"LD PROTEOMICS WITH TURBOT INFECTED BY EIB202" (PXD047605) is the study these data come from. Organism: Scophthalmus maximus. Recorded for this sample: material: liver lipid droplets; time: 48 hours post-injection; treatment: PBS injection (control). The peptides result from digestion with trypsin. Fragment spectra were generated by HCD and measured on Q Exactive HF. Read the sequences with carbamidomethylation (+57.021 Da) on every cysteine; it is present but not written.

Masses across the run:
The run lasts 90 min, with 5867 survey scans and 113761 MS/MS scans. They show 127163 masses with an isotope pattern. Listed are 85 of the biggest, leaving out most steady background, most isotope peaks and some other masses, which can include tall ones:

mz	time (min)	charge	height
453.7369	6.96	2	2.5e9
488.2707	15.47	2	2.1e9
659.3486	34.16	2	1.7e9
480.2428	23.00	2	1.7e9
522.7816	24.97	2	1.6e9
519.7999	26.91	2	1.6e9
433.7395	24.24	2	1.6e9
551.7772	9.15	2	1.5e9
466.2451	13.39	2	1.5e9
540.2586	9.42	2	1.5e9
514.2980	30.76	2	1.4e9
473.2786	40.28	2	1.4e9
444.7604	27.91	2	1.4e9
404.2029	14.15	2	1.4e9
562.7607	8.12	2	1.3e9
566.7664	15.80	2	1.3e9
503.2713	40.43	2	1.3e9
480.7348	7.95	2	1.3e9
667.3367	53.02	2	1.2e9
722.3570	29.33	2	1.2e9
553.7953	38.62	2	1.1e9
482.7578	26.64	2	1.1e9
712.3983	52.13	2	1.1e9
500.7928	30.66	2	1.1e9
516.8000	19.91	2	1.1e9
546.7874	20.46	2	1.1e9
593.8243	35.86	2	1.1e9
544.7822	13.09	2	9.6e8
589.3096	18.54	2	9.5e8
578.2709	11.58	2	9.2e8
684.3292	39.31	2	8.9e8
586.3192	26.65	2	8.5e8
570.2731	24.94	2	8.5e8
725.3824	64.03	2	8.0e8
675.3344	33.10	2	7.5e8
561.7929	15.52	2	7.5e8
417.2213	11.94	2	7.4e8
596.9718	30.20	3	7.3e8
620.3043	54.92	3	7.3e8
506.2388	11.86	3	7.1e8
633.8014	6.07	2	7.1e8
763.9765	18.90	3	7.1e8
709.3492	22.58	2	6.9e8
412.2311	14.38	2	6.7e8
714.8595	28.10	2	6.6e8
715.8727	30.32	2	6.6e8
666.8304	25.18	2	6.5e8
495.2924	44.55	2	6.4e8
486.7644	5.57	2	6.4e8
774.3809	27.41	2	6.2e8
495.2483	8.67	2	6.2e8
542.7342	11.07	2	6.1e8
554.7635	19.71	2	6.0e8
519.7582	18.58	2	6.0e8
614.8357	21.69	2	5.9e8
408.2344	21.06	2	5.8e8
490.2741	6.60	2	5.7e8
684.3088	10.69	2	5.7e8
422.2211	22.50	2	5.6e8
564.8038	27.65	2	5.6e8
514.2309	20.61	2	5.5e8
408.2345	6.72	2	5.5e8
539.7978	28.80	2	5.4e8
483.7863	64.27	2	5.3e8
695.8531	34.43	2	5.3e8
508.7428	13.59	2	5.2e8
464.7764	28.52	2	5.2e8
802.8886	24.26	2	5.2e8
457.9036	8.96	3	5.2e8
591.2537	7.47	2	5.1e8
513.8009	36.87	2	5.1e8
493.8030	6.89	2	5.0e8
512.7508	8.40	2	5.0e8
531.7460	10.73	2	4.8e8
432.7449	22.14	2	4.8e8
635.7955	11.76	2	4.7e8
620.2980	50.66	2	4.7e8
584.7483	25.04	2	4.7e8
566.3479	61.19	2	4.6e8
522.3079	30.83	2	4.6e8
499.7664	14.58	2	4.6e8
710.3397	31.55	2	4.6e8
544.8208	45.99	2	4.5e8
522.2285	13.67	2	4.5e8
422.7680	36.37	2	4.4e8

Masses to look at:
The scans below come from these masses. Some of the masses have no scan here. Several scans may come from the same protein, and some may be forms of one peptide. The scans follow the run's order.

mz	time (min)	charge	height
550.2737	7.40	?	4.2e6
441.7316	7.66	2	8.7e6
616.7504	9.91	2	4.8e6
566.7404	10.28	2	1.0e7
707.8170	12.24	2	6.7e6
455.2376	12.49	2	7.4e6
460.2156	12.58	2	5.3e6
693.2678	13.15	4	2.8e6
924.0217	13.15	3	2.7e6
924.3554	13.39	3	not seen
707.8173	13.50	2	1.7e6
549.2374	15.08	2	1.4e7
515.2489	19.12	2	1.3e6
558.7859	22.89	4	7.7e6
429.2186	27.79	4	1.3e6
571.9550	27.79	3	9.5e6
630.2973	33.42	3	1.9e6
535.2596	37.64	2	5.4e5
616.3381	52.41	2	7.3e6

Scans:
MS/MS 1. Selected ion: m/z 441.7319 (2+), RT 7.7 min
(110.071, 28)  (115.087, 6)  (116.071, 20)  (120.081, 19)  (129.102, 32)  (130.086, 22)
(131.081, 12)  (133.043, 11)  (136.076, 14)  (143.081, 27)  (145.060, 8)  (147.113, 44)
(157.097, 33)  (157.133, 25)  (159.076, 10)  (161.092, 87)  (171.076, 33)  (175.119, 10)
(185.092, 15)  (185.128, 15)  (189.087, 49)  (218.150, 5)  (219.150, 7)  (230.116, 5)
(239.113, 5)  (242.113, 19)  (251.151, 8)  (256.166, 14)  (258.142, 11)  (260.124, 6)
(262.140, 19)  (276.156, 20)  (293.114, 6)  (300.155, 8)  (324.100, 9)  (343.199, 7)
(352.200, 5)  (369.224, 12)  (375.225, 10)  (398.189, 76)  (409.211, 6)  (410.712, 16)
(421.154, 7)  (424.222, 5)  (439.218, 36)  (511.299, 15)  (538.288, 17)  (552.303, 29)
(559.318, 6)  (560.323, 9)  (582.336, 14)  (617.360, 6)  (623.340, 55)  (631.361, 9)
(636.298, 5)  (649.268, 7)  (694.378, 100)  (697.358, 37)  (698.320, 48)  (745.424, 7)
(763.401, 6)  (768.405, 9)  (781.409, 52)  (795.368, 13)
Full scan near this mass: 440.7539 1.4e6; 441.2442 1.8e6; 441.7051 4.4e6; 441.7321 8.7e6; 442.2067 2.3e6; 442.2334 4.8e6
Assignments: 115.09 AA-CO internal, 129.10 y1-H2O, 130.09 y1-NH3, 131.08 SA-CO internal, 136.08 Imm-Y, 143.08 AA internal, 147.11 y1, 157.13 AL-CO internal, 159.08 SA internal, 161.09 a2, 171.08 b2-H2O, 185.13 AL internal, 189.09 b2, 242.11 b3-H2O, 256.17 AAL internal, 258.14 y2-H2O, 260.12 b3, 276.16 y2, 293.11 YE internal, 343.20 SAAL internal, 439.22 y3, 552.30 y4, 623.34 y5, 694.38 y6, 763.40 y7-H2O, 781.41 y7
Top hit: TSAALYEK
ID confidence: almost certain
Other contenders: none
Protein: Plasminogen (SMAX5B_000212, A0A2U9CUM9)
Probably co-isolated: SPCYIDK [z=2] - 185.09 b2, 262.14 y2, 375.23 y3, 538.29 y4, 698.32 y5, 795.37 y6

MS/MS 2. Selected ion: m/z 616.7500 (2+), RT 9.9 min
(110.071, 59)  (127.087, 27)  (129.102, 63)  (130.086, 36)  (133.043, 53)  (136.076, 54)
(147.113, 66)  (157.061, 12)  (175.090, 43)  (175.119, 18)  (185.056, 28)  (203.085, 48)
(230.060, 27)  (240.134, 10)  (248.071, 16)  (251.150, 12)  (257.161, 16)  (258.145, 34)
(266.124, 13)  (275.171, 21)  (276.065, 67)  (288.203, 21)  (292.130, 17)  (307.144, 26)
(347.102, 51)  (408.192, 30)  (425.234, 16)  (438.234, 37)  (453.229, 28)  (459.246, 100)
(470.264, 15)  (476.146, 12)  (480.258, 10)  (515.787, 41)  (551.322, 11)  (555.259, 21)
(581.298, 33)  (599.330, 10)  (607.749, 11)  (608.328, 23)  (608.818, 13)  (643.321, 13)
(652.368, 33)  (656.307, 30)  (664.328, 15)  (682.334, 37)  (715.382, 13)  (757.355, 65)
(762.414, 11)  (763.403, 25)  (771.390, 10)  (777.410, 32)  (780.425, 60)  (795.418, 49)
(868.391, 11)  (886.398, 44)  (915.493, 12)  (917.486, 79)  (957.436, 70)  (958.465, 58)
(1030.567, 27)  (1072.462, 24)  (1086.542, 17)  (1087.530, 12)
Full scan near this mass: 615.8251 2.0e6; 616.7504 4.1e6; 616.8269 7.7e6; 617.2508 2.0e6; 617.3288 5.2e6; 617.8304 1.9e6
Assignments: 129.10 y1-H2O, 130.09 y1-NH3, 133.04 a1, 147.11 y1, 248.07 a2, 276.07 b2, 307.14 y2, 347.10 b3, 408.19 y3, 476.15 b4, 555.26 y4, 607.75 precursor-H2O++, 656.31 y5, 757.36 y6, 868.39 y7-H2O, 886.40 y7, 957.44 y8, 1072.46 y9
Top hit: CDAETTFTCK
ID confidence: almost certain
Other contenders: none
Protein: Plasminogen (SMAX5B_000212, A0A2U9CUM9)
Probably co-isolated: AMIHQTIYQK [z=2] - 203.09 b2, 275.17 y2, 438.23 y3, 453.23 b4, 551.32 y4, 652.37 y5, 682.33 b6, 780.43 y6, 795.42 b7, 917.49 y7, 1030.57 y8, 1086.54 b9

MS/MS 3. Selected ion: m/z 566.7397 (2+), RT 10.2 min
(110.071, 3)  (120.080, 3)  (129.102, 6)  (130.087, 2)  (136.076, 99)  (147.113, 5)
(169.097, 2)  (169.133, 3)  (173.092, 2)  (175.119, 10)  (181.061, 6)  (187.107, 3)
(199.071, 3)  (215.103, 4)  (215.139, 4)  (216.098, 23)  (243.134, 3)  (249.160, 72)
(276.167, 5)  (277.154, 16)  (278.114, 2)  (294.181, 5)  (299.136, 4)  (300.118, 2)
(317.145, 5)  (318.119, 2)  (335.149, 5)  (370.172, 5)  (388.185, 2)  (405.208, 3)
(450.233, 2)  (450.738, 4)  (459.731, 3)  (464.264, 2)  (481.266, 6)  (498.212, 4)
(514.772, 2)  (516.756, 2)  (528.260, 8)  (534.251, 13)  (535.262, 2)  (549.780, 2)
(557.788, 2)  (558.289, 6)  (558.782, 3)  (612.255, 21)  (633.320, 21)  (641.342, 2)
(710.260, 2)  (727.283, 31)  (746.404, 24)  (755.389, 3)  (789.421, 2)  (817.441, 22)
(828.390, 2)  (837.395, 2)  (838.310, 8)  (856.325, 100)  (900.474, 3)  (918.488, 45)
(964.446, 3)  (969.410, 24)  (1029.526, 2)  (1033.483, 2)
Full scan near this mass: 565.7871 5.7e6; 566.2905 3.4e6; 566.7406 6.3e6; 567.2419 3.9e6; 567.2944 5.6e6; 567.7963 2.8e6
Assignments: 136.08 Imm-Y, 175.12 y1, 215.14 LE-CO internal, 243.13 LE internal, 249.16 a2, 277.15 b2, 278.11 NY internal, 318.12 y2-NH3, 335.15 y2, 388.19 b3-H2O, 498.21 y3, 612.26 y4, 710.26 y5-NH3, 727.28 y5, 838.31 y6-H2O, 856.33 y6, 969.41 y7
Top hit: YLEDNYCR
ID confidence: almost certain
Other contenders: none
Protein: Plasminogen (SMAX5B_000212, A0A2U9CUM9)
Probably co-isolated: VDYNLPM[Oxidation]HK [z=2] - 147.11 y1, 215.10 b2, 528.26 y4, 641.34 y5, 755.39 y6, 1033.48 y8

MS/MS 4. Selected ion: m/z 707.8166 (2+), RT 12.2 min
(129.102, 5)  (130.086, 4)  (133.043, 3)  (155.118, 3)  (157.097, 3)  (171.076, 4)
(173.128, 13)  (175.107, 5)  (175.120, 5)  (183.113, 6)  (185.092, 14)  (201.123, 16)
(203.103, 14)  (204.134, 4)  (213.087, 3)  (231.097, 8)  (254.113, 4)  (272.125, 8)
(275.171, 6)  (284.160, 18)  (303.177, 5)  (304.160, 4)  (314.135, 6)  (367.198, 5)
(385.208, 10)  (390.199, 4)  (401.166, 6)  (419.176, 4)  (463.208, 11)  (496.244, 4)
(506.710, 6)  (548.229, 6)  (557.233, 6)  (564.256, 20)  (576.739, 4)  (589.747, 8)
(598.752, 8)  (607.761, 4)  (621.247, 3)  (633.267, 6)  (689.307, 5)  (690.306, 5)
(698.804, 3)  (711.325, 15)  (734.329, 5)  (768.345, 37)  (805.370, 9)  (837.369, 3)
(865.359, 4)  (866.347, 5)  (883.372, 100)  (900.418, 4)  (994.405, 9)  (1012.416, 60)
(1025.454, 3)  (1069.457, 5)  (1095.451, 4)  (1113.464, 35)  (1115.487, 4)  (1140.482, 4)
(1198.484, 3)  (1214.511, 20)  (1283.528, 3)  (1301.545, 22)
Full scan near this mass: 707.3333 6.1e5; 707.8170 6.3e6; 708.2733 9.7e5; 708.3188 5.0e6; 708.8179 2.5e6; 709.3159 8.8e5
Assignments: 133.04 Imm-C(cam), 173.13 a2, 175.11 TT-CO internal, 175.12 y1, 183.11 b2-H2O, 185.09 TT-H2O internal, 201.12 b2, 203.10 TT internal, 213.09 TE-H2O internal, 231.10 TE internal, 284.16 b3-H2O, 303.18 y2, 385.21 b4-H2O, 419.18 STTE internal, 463.21 y3, 506.71 y8++, 548.23 y9-H2O++, 557.23 y9++, 564.26 y4, 598.75 y10-H2O++, 607.76 y10++, 711.33 y5, 768.35 y6, 865.36 y7-H2O, 866.35 y7-NH3, 883.37 y7, 994.41 y8-H2O, 1012.42 y8, 1113.46 y9, 1214.51 y10, 1283.53 y11-H2O, 1301.55 y11
Top hit: ISTTEN[Deamidated]GFTCQR
ID confidence: almost certain
Other contenders: none
Protein: Plasminogen (SMAX5B_000212, A0A2U9CUM9)

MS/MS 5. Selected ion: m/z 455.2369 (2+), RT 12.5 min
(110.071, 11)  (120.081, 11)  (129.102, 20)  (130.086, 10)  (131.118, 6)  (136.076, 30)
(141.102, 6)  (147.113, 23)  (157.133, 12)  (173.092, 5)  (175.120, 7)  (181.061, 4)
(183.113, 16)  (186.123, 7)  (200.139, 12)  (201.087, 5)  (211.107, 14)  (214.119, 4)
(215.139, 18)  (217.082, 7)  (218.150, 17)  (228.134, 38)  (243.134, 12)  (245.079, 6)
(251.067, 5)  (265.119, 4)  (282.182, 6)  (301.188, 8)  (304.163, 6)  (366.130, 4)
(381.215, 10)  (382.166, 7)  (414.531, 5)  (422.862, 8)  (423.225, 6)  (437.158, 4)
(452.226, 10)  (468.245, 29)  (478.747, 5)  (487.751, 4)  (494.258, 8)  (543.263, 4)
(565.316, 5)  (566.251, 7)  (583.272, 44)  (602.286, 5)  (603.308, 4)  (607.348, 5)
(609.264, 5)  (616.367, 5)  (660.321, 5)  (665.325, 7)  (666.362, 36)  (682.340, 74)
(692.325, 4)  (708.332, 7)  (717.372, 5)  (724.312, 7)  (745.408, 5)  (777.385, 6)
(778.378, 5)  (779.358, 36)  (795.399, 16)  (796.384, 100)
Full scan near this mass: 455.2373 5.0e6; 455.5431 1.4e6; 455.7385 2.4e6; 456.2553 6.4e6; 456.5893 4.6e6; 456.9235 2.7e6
Assignments: 129.10 y1-H2O, 130.09 y1-NH3, 136.08 Imm-Y, 147.11 y1, 186.12 NV-CO internal, 200.14 a2, 211.11 b2-NH3, 214.12 NV internal, 218.15 y2, 228.13 b2, 366.13 DSY internal, 381.22 y3, 468.25 y4, 566.25 y5-NH3, 583.27 y5, 682.34 y6, 692.33 b6, 778.38 y7-H2O, 779.36 y7-NH3, 796.38 y7
Top hit: INVDSYAK
ID confidence: almost certain
Other contenders: none
Protein: Plasminogen (SMAX5B_000212, A0A2U9CUM9)

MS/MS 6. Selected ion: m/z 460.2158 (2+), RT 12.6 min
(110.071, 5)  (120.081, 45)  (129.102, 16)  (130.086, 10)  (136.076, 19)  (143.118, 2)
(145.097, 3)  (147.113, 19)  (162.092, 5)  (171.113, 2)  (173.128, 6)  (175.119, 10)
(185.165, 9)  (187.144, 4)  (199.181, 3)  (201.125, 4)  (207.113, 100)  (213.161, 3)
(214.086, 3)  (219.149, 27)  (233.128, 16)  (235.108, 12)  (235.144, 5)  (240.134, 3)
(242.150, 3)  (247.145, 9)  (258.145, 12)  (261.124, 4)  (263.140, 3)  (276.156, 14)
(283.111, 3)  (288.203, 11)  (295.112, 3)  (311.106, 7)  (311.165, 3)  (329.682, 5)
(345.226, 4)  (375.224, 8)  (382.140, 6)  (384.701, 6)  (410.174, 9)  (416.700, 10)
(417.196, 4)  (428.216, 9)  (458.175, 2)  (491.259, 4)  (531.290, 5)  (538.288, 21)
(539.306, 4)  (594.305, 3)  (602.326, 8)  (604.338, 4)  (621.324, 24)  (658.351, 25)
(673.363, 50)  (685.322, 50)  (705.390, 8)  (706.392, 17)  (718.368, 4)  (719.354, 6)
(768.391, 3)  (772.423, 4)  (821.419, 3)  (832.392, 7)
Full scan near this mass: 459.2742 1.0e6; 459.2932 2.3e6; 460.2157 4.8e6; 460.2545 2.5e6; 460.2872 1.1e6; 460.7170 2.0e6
Assignments: 120.08 Imm-F, 129.10 y1-H2O, 130.09 y1-NH3, 136.08 Imm-Y, 147.11 y1, 207.11 a2, 235.11 b2, 235.14 YV-CO internal, 258.15 y2-H2O, 263.14 YV internal, 276.16 y2, 283.11 M[Oxidation]Y-CO internal, 295.11 FM[Oxidation] internal, 311.11 M[Oxidation]Y internal, 375.22 y3, 382.14 b3, 384.70 y6-CH4SO++, 410.17 M[Oxidation]YV internal, 416.70 y6++, 428.22 precursor-CH4SO++, 458.18 FM[Oxidation]Y internal, 538.29 y4, 621.32 y5-CH4SO, 685.32 y5, 768.39 y6-CH4SO, 832.39 y6
Top hit: SFM[Oxidation]YVEK
ID confidence: highly likely
Other contenders: none
Protein: Plasminogen (SMAX5B_000212, A0A2U9CUM9)

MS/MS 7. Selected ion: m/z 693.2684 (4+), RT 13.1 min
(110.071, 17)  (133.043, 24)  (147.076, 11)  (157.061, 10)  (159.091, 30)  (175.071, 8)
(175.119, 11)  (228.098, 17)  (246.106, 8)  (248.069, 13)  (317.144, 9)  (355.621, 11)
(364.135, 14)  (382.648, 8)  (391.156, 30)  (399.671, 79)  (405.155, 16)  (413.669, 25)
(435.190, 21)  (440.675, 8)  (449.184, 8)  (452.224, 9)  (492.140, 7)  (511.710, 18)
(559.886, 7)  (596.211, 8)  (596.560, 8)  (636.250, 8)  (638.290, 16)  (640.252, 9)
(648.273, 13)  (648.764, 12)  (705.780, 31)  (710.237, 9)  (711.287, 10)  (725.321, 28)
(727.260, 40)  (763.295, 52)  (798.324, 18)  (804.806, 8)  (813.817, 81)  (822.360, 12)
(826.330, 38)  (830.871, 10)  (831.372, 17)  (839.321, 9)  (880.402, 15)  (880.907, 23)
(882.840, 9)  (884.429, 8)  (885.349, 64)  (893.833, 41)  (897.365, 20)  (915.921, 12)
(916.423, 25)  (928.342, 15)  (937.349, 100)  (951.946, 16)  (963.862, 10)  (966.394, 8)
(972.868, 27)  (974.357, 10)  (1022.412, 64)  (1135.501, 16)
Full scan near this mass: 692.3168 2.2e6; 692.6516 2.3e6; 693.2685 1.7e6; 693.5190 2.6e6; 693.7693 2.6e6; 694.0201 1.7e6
Assignments: 110.07 Imm-H, 133.04 Imm-C(cam), 159.09 Imm-W, 175.12 y1, 248.07 SC internal, 355.62 b5-NH3++, 364.14 b5++, 405.16 b6-NH3++, 413.67 b6++, 440.68 b7-NH3++, 449.18 b7++, 452.22 y3, 492.14 CTDD internal, 511.71 y8++, 638.29 y5, 648.27 y10++, 705.78 y11++, 710.24 b5-NH3, 725.32 y6, 727.26 b5, 763.30 y12++, 804.81 y13-H2O++, 813.82 y13++, 826.33 b6, 885.35 y7, 893.83 y14++, 897.37 b7, 928.34 y15-H2O++, 937.35 y15++, 963.86 y16-H2O++, 966.39 b8-H2O, 972.87 y16++, 1022.41 y8, 1135.50 y9
Top hit: WEHCNVASCTDDCIHCSGENYR
ID confidence: almost certain
Other contenders: none
Protein: Plasminogen (SMAX5B_000212, A0A2U9CUM9)

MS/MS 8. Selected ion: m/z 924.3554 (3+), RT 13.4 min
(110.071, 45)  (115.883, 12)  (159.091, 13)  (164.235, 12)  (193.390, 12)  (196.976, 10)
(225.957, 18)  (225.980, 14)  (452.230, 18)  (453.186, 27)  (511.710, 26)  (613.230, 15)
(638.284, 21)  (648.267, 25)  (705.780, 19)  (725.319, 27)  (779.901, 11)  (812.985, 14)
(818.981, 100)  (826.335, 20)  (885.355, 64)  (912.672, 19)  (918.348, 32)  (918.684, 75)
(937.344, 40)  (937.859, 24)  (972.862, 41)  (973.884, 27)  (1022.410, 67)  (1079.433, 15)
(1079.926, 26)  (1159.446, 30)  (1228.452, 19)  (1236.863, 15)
Assignments: 110.07 Imm-H, 159.09 Imm-W, 452.23 y3, 453.19 b3, 511.71 y8++, 613.23 b4, 638.28 y5, 648.27 y10++, 705.78 y11++, 725.32 y6, 818.98 y20+++, 826.34 b6, 885.36 y7, 918.35 precursor-NH3+++, 918.68 precursor-NH3+++ 13C, 937.34 y15++, 972.86 y16++, 1022.41 y8, 1079.43 y18++, 1079.93 y18++ 13C, 1159.45 y19++, 1228.45 b10-NH3
Top hit: WEHCNVASCTDDCIHCSGENYR picked at isotope +1
ID confidence: almost certain
Other contenders: none
Protein: Plasminogen (SMAX5B_000212, A0A2U9CUM9)

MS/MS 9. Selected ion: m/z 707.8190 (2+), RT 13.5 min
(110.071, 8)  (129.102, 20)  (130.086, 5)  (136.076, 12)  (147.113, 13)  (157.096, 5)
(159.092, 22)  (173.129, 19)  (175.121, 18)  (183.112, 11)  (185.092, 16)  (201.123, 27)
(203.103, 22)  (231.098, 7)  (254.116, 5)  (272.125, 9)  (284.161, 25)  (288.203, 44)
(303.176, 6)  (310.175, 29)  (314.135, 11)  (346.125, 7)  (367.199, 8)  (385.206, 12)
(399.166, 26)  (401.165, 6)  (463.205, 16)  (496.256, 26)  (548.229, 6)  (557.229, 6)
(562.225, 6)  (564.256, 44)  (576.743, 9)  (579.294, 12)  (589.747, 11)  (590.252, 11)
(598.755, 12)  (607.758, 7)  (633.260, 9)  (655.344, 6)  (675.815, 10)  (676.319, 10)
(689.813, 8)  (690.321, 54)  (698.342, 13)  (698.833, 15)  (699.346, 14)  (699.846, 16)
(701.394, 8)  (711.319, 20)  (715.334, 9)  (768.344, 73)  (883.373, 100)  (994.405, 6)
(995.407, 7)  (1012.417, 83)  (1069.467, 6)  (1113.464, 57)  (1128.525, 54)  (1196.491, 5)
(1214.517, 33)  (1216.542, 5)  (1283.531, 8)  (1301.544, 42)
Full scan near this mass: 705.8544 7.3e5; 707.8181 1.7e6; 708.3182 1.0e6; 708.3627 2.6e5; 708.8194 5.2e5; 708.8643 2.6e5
Same precursor as scan 4. Recurring here: scan 4's y6, y7, y8, y9, y9++, y10, y10++ and y11.
Assignments: 173.13 a2, 175.12 y1, 183.11 b2-H2O, 185.09 TT-H2O internal, 201.12 b2, 203.10 TT internal, 231.10 TE internal, 284.16 b3-H2O, 303.18 y2, 346.13 TEN[Deamidated] internal, 385.21 b4-H2O, 463.21 y3, 548.23 y9-H2O++, 557.23 y9++, 564.26 y4, 598.76 y10-H2O++, 607.76 y10++, 711.32 y5, 768.34 y6, 883.37 y7, 994.41 y8-H2O, 995.41 y8-H2O 13C, 1012.42 y8, 1113.46 y9, 1196.49 y10-H2O, 1214.52 y10, 1283.53 y11-H2O, 1301.54 y11
Top hit: ISTTEN[Deamidated]GFTCQR
ID confidence: almost certain
Other contenders: none
Protein: Plasminogen (SMAX5B_000212, A0A2U9CUM9)

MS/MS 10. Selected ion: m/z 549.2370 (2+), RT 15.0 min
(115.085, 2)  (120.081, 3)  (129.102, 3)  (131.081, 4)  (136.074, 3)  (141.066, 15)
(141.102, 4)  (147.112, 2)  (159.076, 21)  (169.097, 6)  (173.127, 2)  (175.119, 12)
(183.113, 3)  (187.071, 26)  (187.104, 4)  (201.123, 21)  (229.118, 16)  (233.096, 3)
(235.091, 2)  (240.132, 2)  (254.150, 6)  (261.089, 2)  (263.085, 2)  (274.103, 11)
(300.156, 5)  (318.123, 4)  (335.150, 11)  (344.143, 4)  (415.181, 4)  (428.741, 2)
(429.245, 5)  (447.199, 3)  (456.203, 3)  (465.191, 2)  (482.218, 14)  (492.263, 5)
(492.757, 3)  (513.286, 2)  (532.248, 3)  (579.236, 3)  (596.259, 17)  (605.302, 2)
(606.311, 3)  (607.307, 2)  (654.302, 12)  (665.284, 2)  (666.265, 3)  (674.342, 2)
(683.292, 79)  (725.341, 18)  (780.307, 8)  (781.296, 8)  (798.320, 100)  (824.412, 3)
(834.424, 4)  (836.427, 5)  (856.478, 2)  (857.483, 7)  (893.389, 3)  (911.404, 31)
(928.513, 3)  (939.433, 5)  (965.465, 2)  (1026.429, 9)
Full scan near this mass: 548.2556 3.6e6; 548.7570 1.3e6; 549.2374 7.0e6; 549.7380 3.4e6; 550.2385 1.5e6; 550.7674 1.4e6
Assignments: 120.08 Imm-F, 159.08 a2, 175.12 y1, 187.07 b2, 201.12 DL-CO internal, 229.12 DL internal, 300.16 b3, 318.12 y2-NH3, 335.15 y2, 344.14 DLD internal, 415.18 b4, 447.20 y7-H2O++, 456.20 y7++, 465.19 y3-NH3, 482.22 y3, 579.24 y4-NH3, 596.26 y4, 665.28 y5-H2O, 666.27 y5-NH3, 683.29 y5, 780.31 y6-H2O, 781.30 y6-NH3, 798.32 y6, 893.39 y7-H2O, 911.40 y7, 1026.43 y8
Top hit: ADLDSNFCR
ID confidence: almost certain
Other contenders: none
Protein: Plasminogen (SMAX5B_000212, A0A2U9CUM9)

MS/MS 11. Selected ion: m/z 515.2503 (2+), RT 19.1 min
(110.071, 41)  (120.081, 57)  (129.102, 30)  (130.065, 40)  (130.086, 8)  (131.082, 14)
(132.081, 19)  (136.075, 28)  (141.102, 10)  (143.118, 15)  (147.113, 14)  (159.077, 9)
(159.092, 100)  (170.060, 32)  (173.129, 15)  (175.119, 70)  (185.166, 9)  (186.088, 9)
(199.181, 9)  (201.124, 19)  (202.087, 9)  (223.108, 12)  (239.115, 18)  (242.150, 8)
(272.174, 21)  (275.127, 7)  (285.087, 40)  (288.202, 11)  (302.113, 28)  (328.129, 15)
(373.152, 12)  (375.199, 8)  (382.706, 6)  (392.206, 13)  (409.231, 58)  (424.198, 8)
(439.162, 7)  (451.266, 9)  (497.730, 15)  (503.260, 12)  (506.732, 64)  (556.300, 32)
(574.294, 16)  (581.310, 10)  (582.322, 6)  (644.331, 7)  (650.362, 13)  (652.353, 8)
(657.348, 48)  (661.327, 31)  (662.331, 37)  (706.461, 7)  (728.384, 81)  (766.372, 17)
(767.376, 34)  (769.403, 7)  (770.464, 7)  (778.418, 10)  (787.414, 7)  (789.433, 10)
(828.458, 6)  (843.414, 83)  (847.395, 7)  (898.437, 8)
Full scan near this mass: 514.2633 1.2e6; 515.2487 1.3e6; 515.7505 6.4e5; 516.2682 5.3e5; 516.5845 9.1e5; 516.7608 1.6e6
Assignments: 110.07 Imm-H, 120.08 Imm-F, 159.09 Imm-W, 175.12 y1, 302.11 b2, 373.15 b3, 392.21 y3-NH3, 409.23 y3, 506.73 precursor-NH3++, 556.30 y4, 657.35 y5, 728.38 y6, 843.41 y7
Top hit: WDATFPHR
ID confidence: almost certain
Other contenders: none
Protein: Plasminogen (SMAX5B_000212, A0A2U9CUM9)

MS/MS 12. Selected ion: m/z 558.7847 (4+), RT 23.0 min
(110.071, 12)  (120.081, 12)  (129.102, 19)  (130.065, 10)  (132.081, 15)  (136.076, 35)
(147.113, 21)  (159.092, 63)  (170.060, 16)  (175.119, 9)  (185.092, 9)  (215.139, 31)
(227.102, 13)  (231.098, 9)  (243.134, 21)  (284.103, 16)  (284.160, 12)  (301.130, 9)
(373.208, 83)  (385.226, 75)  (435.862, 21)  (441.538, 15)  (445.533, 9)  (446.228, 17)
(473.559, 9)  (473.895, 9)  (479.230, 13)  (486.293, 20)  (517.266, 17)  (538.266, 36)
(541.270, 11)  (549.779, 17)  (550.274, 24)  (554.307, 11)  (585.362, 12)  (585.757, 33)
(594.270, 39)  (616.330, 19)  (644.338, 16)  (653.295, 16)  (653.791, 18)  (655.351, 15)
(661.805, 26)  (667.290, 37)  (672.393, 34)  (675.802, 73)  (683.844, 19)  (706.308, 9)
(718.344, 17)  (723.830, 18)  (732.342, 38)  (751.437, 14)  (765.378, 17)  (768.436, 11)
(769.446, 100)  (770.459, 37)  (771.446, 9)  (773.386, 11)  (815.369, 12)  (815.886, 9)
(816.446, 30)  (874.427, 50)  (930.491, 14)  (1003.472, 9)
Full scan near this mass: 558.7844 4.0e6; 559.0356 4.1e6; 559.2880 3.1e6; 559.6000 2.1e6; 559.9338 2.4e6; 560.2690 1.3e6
Assignments: 110.07 Imm-H, 129.10 y1-H2O, 136.08 Imm-Y, 147.11 y1, 159.09 Imm-W, 185.09 PS internal, 227.10 PE internal, 284.10 b2-H2O, 284.16 PSV internal, 373.21 y3, 385.23 y7++, 486.29 y4, 585.36 y5, 585.76 b10-NH3++, 594.27 b10++, 644.34 y17+++, 667.29 b11-NH3++, 672.39 y6, 675.80 b11++, 706.31 PHNHGY internal, 723.83 b12-NH3++, 732.34 b12++, 751.44 y7-H2O, 769.45 y7
Top hit: WDSQKPHNHGYIPSVLPEK
ID confidence: almost certain
Other contenders: none
Protein: Plasminogen (SMAX5B_000212, A0A2U9CUM9)

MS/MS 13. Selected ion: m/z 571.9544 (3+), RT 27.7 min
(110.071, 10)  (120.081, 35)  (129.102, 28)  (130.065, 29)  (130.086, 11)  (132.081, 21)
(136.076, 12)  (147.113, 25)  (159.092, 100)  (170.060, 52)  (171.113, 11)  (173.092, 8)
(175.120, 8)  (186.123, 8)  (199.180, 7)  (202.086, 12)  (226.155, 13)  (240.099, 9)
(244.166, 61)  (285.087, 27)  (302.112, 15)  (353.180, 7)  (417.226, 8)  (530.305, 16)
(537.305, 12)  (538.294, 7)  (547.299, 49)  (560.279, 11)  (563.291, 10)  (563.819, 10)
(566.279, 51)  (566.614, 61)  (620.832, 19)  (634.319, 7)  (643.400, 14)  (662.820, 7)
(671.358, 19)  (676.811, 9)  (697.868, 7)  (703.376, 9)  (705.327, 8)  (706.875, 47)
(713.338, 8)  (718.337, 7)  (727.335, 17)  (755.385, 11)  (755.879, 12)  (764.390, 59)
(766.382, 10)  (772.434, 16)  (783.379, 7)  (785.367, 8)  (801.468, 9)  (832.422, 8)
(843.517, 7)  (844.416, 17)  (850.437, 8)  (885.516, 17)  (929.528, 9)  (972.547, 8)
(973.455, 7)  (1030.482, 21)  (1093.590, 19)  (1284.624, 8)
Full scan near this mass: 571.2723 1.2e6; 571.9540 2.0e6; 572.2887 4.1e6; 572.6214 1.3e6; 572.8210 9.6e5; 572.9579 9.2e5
Assignments: 110.07 Imm-H, 120.08 Imm-F, 129.10 y1-H2O, 130.09 y1-NH3, 147.11 y1, 159.09 Imm-W, 173.09 AT internal, 226.16 y2-H2O, 244.17 y2, 302.11 b2, 538.29 y9-H2O++, 547.30 y9++, 566.28 precursor-NH3+++, 566.61 precursor-NH3+++ 13C, 620.83 y10++, 671.36 y11++, 676.81 b11-NH3++, 697.87 y12-H2O++, 703.38 y6, 706.88 y12++, 727.34 b12-NH3++, 755.39 y13-H2O++, 755.88 y13-NH3++, 764.39 y13++, 1093.59 y9
Top hit: WDATFPHRPNFTPK
ID confidence: almost certain
Other contenders: none
Protein: Plasminogen (SMAX5B_000212, A0A2U9CUM9)

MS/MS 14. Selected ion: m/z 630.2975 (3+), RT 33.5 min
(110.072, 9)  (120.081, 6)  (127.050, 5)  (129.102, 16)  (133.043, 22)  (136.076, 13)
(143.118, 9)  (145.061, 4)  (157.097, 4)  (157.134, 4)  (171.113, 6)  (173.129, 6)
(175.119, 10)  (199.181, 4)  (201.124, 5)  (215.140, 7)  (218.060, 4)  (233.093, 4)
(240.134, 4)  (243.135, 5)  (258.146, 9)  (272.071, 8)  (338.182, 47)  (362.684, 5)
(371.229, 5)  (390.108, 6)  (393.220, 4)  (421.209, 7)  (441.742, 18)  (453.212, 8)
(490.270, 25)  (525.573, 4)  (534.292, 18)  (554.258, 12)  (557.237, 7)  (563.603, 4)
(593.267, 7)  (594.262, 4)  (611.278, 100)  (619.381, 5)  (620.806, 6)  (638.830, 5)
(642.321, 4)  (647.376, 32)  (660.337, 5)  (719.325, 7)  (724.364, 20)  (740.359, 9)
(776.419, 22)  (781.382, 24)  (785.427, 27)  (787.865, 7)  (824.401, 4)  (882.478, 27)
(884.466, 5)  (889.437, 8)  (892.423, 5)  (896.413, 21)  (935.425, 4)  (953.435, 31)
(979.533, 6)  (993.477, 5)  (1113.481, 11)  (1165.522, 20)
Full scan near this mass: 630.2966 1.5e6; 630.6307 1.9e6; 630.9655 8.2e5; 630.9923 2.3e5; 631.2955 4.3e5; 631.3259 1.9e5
Assignments: 133.04 Imm-C(cam), 136.08 Imm-Y, 143.12 GL-CO internal, 171.11 GL internal, 175.12 y1, 215.14 LE-CO internal, 218.06 CG internal, 240.13 b2-H2O, 243.14 LE internal, 258.15 b2, 338.18 y2, 362.68 y6++, 390.11 CGN[Deamidated]G internal, 393.22 a3, 421.21 b3, 453.21 y3, 534.29 b4, 554.26 y4, 557.24 y10++, 593.27 y5-H2O, 594.26 y5-NH3, 611.28 y5, 619.38 a5, 647.38 b5, 724.36 y6, 776.42 b6, 781.38 y7, 896.41 y8, 935.43 y9-H2O, 953.44 y9, 993.48 b8, 1165.52 b10
Top hit: KEYLLECGN[Deamidated]GLGTDYR
ID confidence: almost certain
Other contenders: none
Protein: Plasminogen (SMAX5B_000212, A0A2U9CUM9)

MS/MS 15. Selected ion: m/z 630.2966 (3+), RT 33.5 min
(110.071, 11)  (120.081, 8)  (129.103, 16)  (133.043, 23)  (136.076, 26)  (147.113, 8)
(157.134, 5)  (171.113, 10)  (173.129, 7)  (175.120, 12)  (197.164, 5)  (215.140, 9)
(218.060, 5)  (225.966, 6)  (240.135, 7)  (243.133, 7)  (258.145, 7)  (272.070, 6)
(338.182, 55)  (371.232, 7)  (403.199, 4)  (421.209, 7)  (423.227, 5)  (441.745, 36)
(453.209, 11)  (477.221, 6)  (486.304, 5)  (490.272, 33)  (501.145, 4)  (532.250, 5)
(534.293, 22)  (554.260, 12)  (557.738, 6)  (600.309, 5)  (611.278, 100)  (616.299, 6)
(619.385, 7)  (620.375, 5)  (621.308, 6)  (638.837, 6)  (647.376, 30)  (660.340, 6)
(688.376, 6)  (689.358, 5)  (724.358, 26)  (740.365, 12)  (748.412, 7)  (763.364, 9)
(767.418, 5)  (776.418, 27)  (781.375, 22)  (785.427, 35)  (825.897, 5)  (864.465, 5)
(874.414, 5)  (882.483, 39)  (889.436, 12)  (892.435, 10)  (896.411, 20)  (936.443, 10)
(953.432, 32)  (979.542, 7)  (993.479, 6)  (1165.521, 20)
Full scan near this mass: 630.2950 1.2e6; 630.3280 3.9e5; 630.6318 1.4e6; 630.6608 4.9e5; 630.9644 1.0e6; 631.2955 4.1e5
Same precursor as scan 14 and at about the same time. Recurring here: scan 14's y1, y2, y3, y4, y5, y6, y8 and y9.
Assignments: 133.04 Imm-C(cam), 136.08 Imm-Y, 171.11 GL internal, 175.12 y1, 215.14 LE-CO internal, 218.06 CG internal, 240.14 b2-H2O, 243.13 LE internal, 258.15 b2, 338.18 y2, 403.20 b3-H2O, 421.21 b3, 453.21 y3, 477.22 y9++, 534.29 b4, 554.26 y4, 611.28 y5, 619.39 a5, 647.38 b5, 724.36 y6, 776.42 b6, 896.41 y8, 936.44 b7, 953.43 y9, 993.48 b8, 1165.52 b10
Top hit: KEYLLECGN[Deamidated]GLGTDYR
ID confidence: almost certain
Other contenders: none
Protein: Plasminogen (SMAX5B_000212, A0A2U9CUM9)

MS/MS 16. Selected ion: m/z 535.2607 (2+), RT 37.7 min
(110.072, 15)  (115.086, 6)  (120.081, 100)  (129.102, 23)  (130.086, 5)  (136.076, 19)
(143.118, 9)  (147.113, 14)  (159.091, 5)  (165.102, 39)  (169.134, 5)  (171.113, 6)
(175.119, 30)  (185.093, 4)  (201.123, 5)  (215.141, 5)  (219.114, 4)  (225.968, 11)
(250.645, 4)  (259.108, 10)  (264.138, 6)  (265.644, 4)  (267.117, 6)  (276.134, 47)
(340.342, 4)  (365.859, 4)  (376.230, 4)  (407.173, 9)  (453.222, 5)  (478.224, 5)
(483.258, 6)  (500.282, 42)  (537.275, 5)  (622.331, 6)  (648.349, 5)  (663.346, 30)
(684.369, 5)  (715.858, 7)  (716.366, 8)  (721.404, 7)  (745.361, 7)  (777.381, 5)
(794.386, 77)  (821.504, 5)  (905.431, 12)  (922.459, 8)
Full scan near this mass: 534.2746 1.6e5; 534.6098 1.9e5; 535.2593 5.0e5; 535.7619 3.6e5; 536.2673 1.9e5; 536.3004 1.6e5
Assignments: 120.08 Imm-F, 136.08 Imm-Y, 175.12 y1, 250.65 y4++, 259.11 b2-NH3, 276.13 b2, 407.17 b3, 483.26 y4-NH3, 500.28 y4, 663.35 y5, 794.39 y6
Top hit: FQMYPLDR
ID confidence: almost certain
Other contenders: none
Protein: Fibronectin type-III domain-containing protein (F2P81_014121, A0A6A4SNB6)

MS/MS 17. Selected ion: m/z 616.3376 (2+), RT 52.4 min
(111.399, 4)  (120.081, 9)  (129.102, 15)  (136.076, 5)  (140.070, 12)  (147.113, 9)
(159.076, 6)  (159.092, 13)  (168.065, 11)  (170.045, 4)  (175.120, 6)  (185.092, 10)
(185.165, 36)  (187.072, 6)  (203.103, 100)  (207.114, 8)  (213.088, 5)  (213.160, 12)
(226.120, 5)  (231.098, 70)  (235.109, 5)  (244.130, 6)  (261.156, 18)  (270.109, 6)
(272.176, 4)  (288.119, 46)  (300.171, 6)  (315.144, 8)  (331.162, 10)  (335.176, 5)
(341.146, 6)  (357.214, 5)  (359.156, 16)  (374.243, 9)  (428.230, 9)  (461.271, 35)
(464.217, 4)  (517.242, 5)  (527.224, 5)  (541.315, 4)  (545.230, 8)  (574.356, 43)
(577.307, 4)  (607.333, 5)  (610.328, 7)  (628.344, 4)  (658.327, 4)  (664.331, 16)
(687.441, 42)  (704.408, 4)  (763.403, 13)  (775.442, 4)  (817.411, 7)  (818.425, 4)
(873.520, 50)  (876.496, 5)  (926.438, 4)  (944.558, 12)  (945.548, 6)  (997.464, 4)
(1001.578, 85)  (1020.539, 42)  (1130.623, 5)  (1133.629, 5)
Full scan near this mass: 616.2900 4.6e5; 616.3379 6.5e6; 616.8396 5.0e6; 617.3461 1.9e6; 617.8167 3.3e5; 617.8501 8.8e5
Assignments: 129.10 y1-H2O, 147.11 y1, 159.08 EG-CO internal, 159.09 Imm-W, 187.07 EG internal, 203.10 a2, 213.09 b2-H2O, 231.10 b2, 244.13 y2-NH3, 261.16 y2, 270.11 b3-H2O, 272.18 WI-CO internal, 288.12 b3, 300.17 WI internal, 315.14 GAW internal, 331.16 a4, 341.15 b4-H2O, 357.21 y3-NH3, 359.16 b4, 374.24 y3, 428.23 GAWI internal, 461.27 y4, 517.24 a5, 527.22 b5-H2O, 545.23 b5, 574.36 y5, 607.33 precursor-H2O++, 687.44 y6, 873.52 y7, 944.56 y8, 1001.58 y9, 1130.62 y10
Top hit: TEGAWILSLNK
ID confidence: almost certain
Other contenders: none
Protein: Plasminogen (SMAX5B_000212, A0A2U9CUM9)
Probably co-isolated: VLGSLVSLEMGK [z=2] - 213.16 b2, 335.18 y3, 464.22 y4, 664.33 y6, 763.40 y7, 1020.54 y10, 1133.63 y11

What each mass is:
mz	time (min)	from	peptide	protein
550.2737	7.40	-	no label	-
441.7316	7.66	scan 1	TSAALYEK	Plasminogen (A0A2U9CUM9)
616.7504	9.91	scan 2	CDAETTFTCK	Plasminogen (A0A2U9CUM9)
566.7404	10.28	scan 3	YLEDNYCR	Plasminogen (A0A2U9CUM9)
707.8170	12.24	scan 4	ISTTEN[Deamidated]GFTCQR	Plasminogen (A0A2U9CUM9)
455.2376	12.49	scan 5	INVDSYAK	Plasminogen (A0A2U9CUM9)
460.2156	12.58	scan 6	SFM[Oxidation]YVEK	Plasminogen (A0A2U9CUM9)
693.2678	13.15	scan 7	WEHCNVASCTDDCIHCSGENYR	Plasminogen (A0A2U9CUM9)
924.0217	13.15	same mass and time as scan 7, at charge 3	WEHCNVASCTDDCIHCSGENYR	Plasminogen (A0A2U9CUM9)
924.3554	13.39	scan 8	WEHCNVASCTDDCIHCSGENYR picked at isotope +1	Plasminogen (A0A2U9CUM9)
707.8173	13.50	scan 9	ISTTEN[Deamidated]GFTCQR	Plasminogen (A0A2U9CUM9)
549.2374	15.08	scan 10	ADLDSNFCR	Plasminogen (A0A2U9CUM9)
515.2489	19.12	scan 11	WDATFPHR	Plasminogen (A0A2U9CUM9)
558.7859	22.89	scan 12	WDSQKPHNHGYIPSVLPEK	Plasminogen (A0A2U9CUM9)
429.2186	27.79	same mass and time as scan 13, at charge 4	WDATFPHRPNFTPK	Plasminogen (A0A2U9CUM9)
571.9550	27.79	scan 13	WDATFPHRPNFTPK	Plasminogen (A0A2U9CUM9)
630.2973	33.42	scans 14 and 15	KEYLLECGN[Deamidated]GLGTDYR	Plasminogen (A0A2U9CUM9)
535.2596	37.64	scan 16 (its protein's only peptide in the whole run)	FQMYPLDR	Fibronectin type-III domain-containing protein (A0A6A4SNB6) (rests on one peptide)
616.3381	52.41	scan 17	TEGAWILSLNK	Plasminogen (A0A2U9CUM9)

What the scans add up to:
- Scans 1, 2, 3, 4, 5, 6, 7, 8, 9, 10, 11, 12, 13, 14, 15 and 17: 13 peptides of Plasminogen (SMAX5B_000212, A0A2U9CUM9). These scans cover residues 20-38, 53-69, 89-112, 127-140, 145-153, 173-194 and 197-235 of its 804 residues.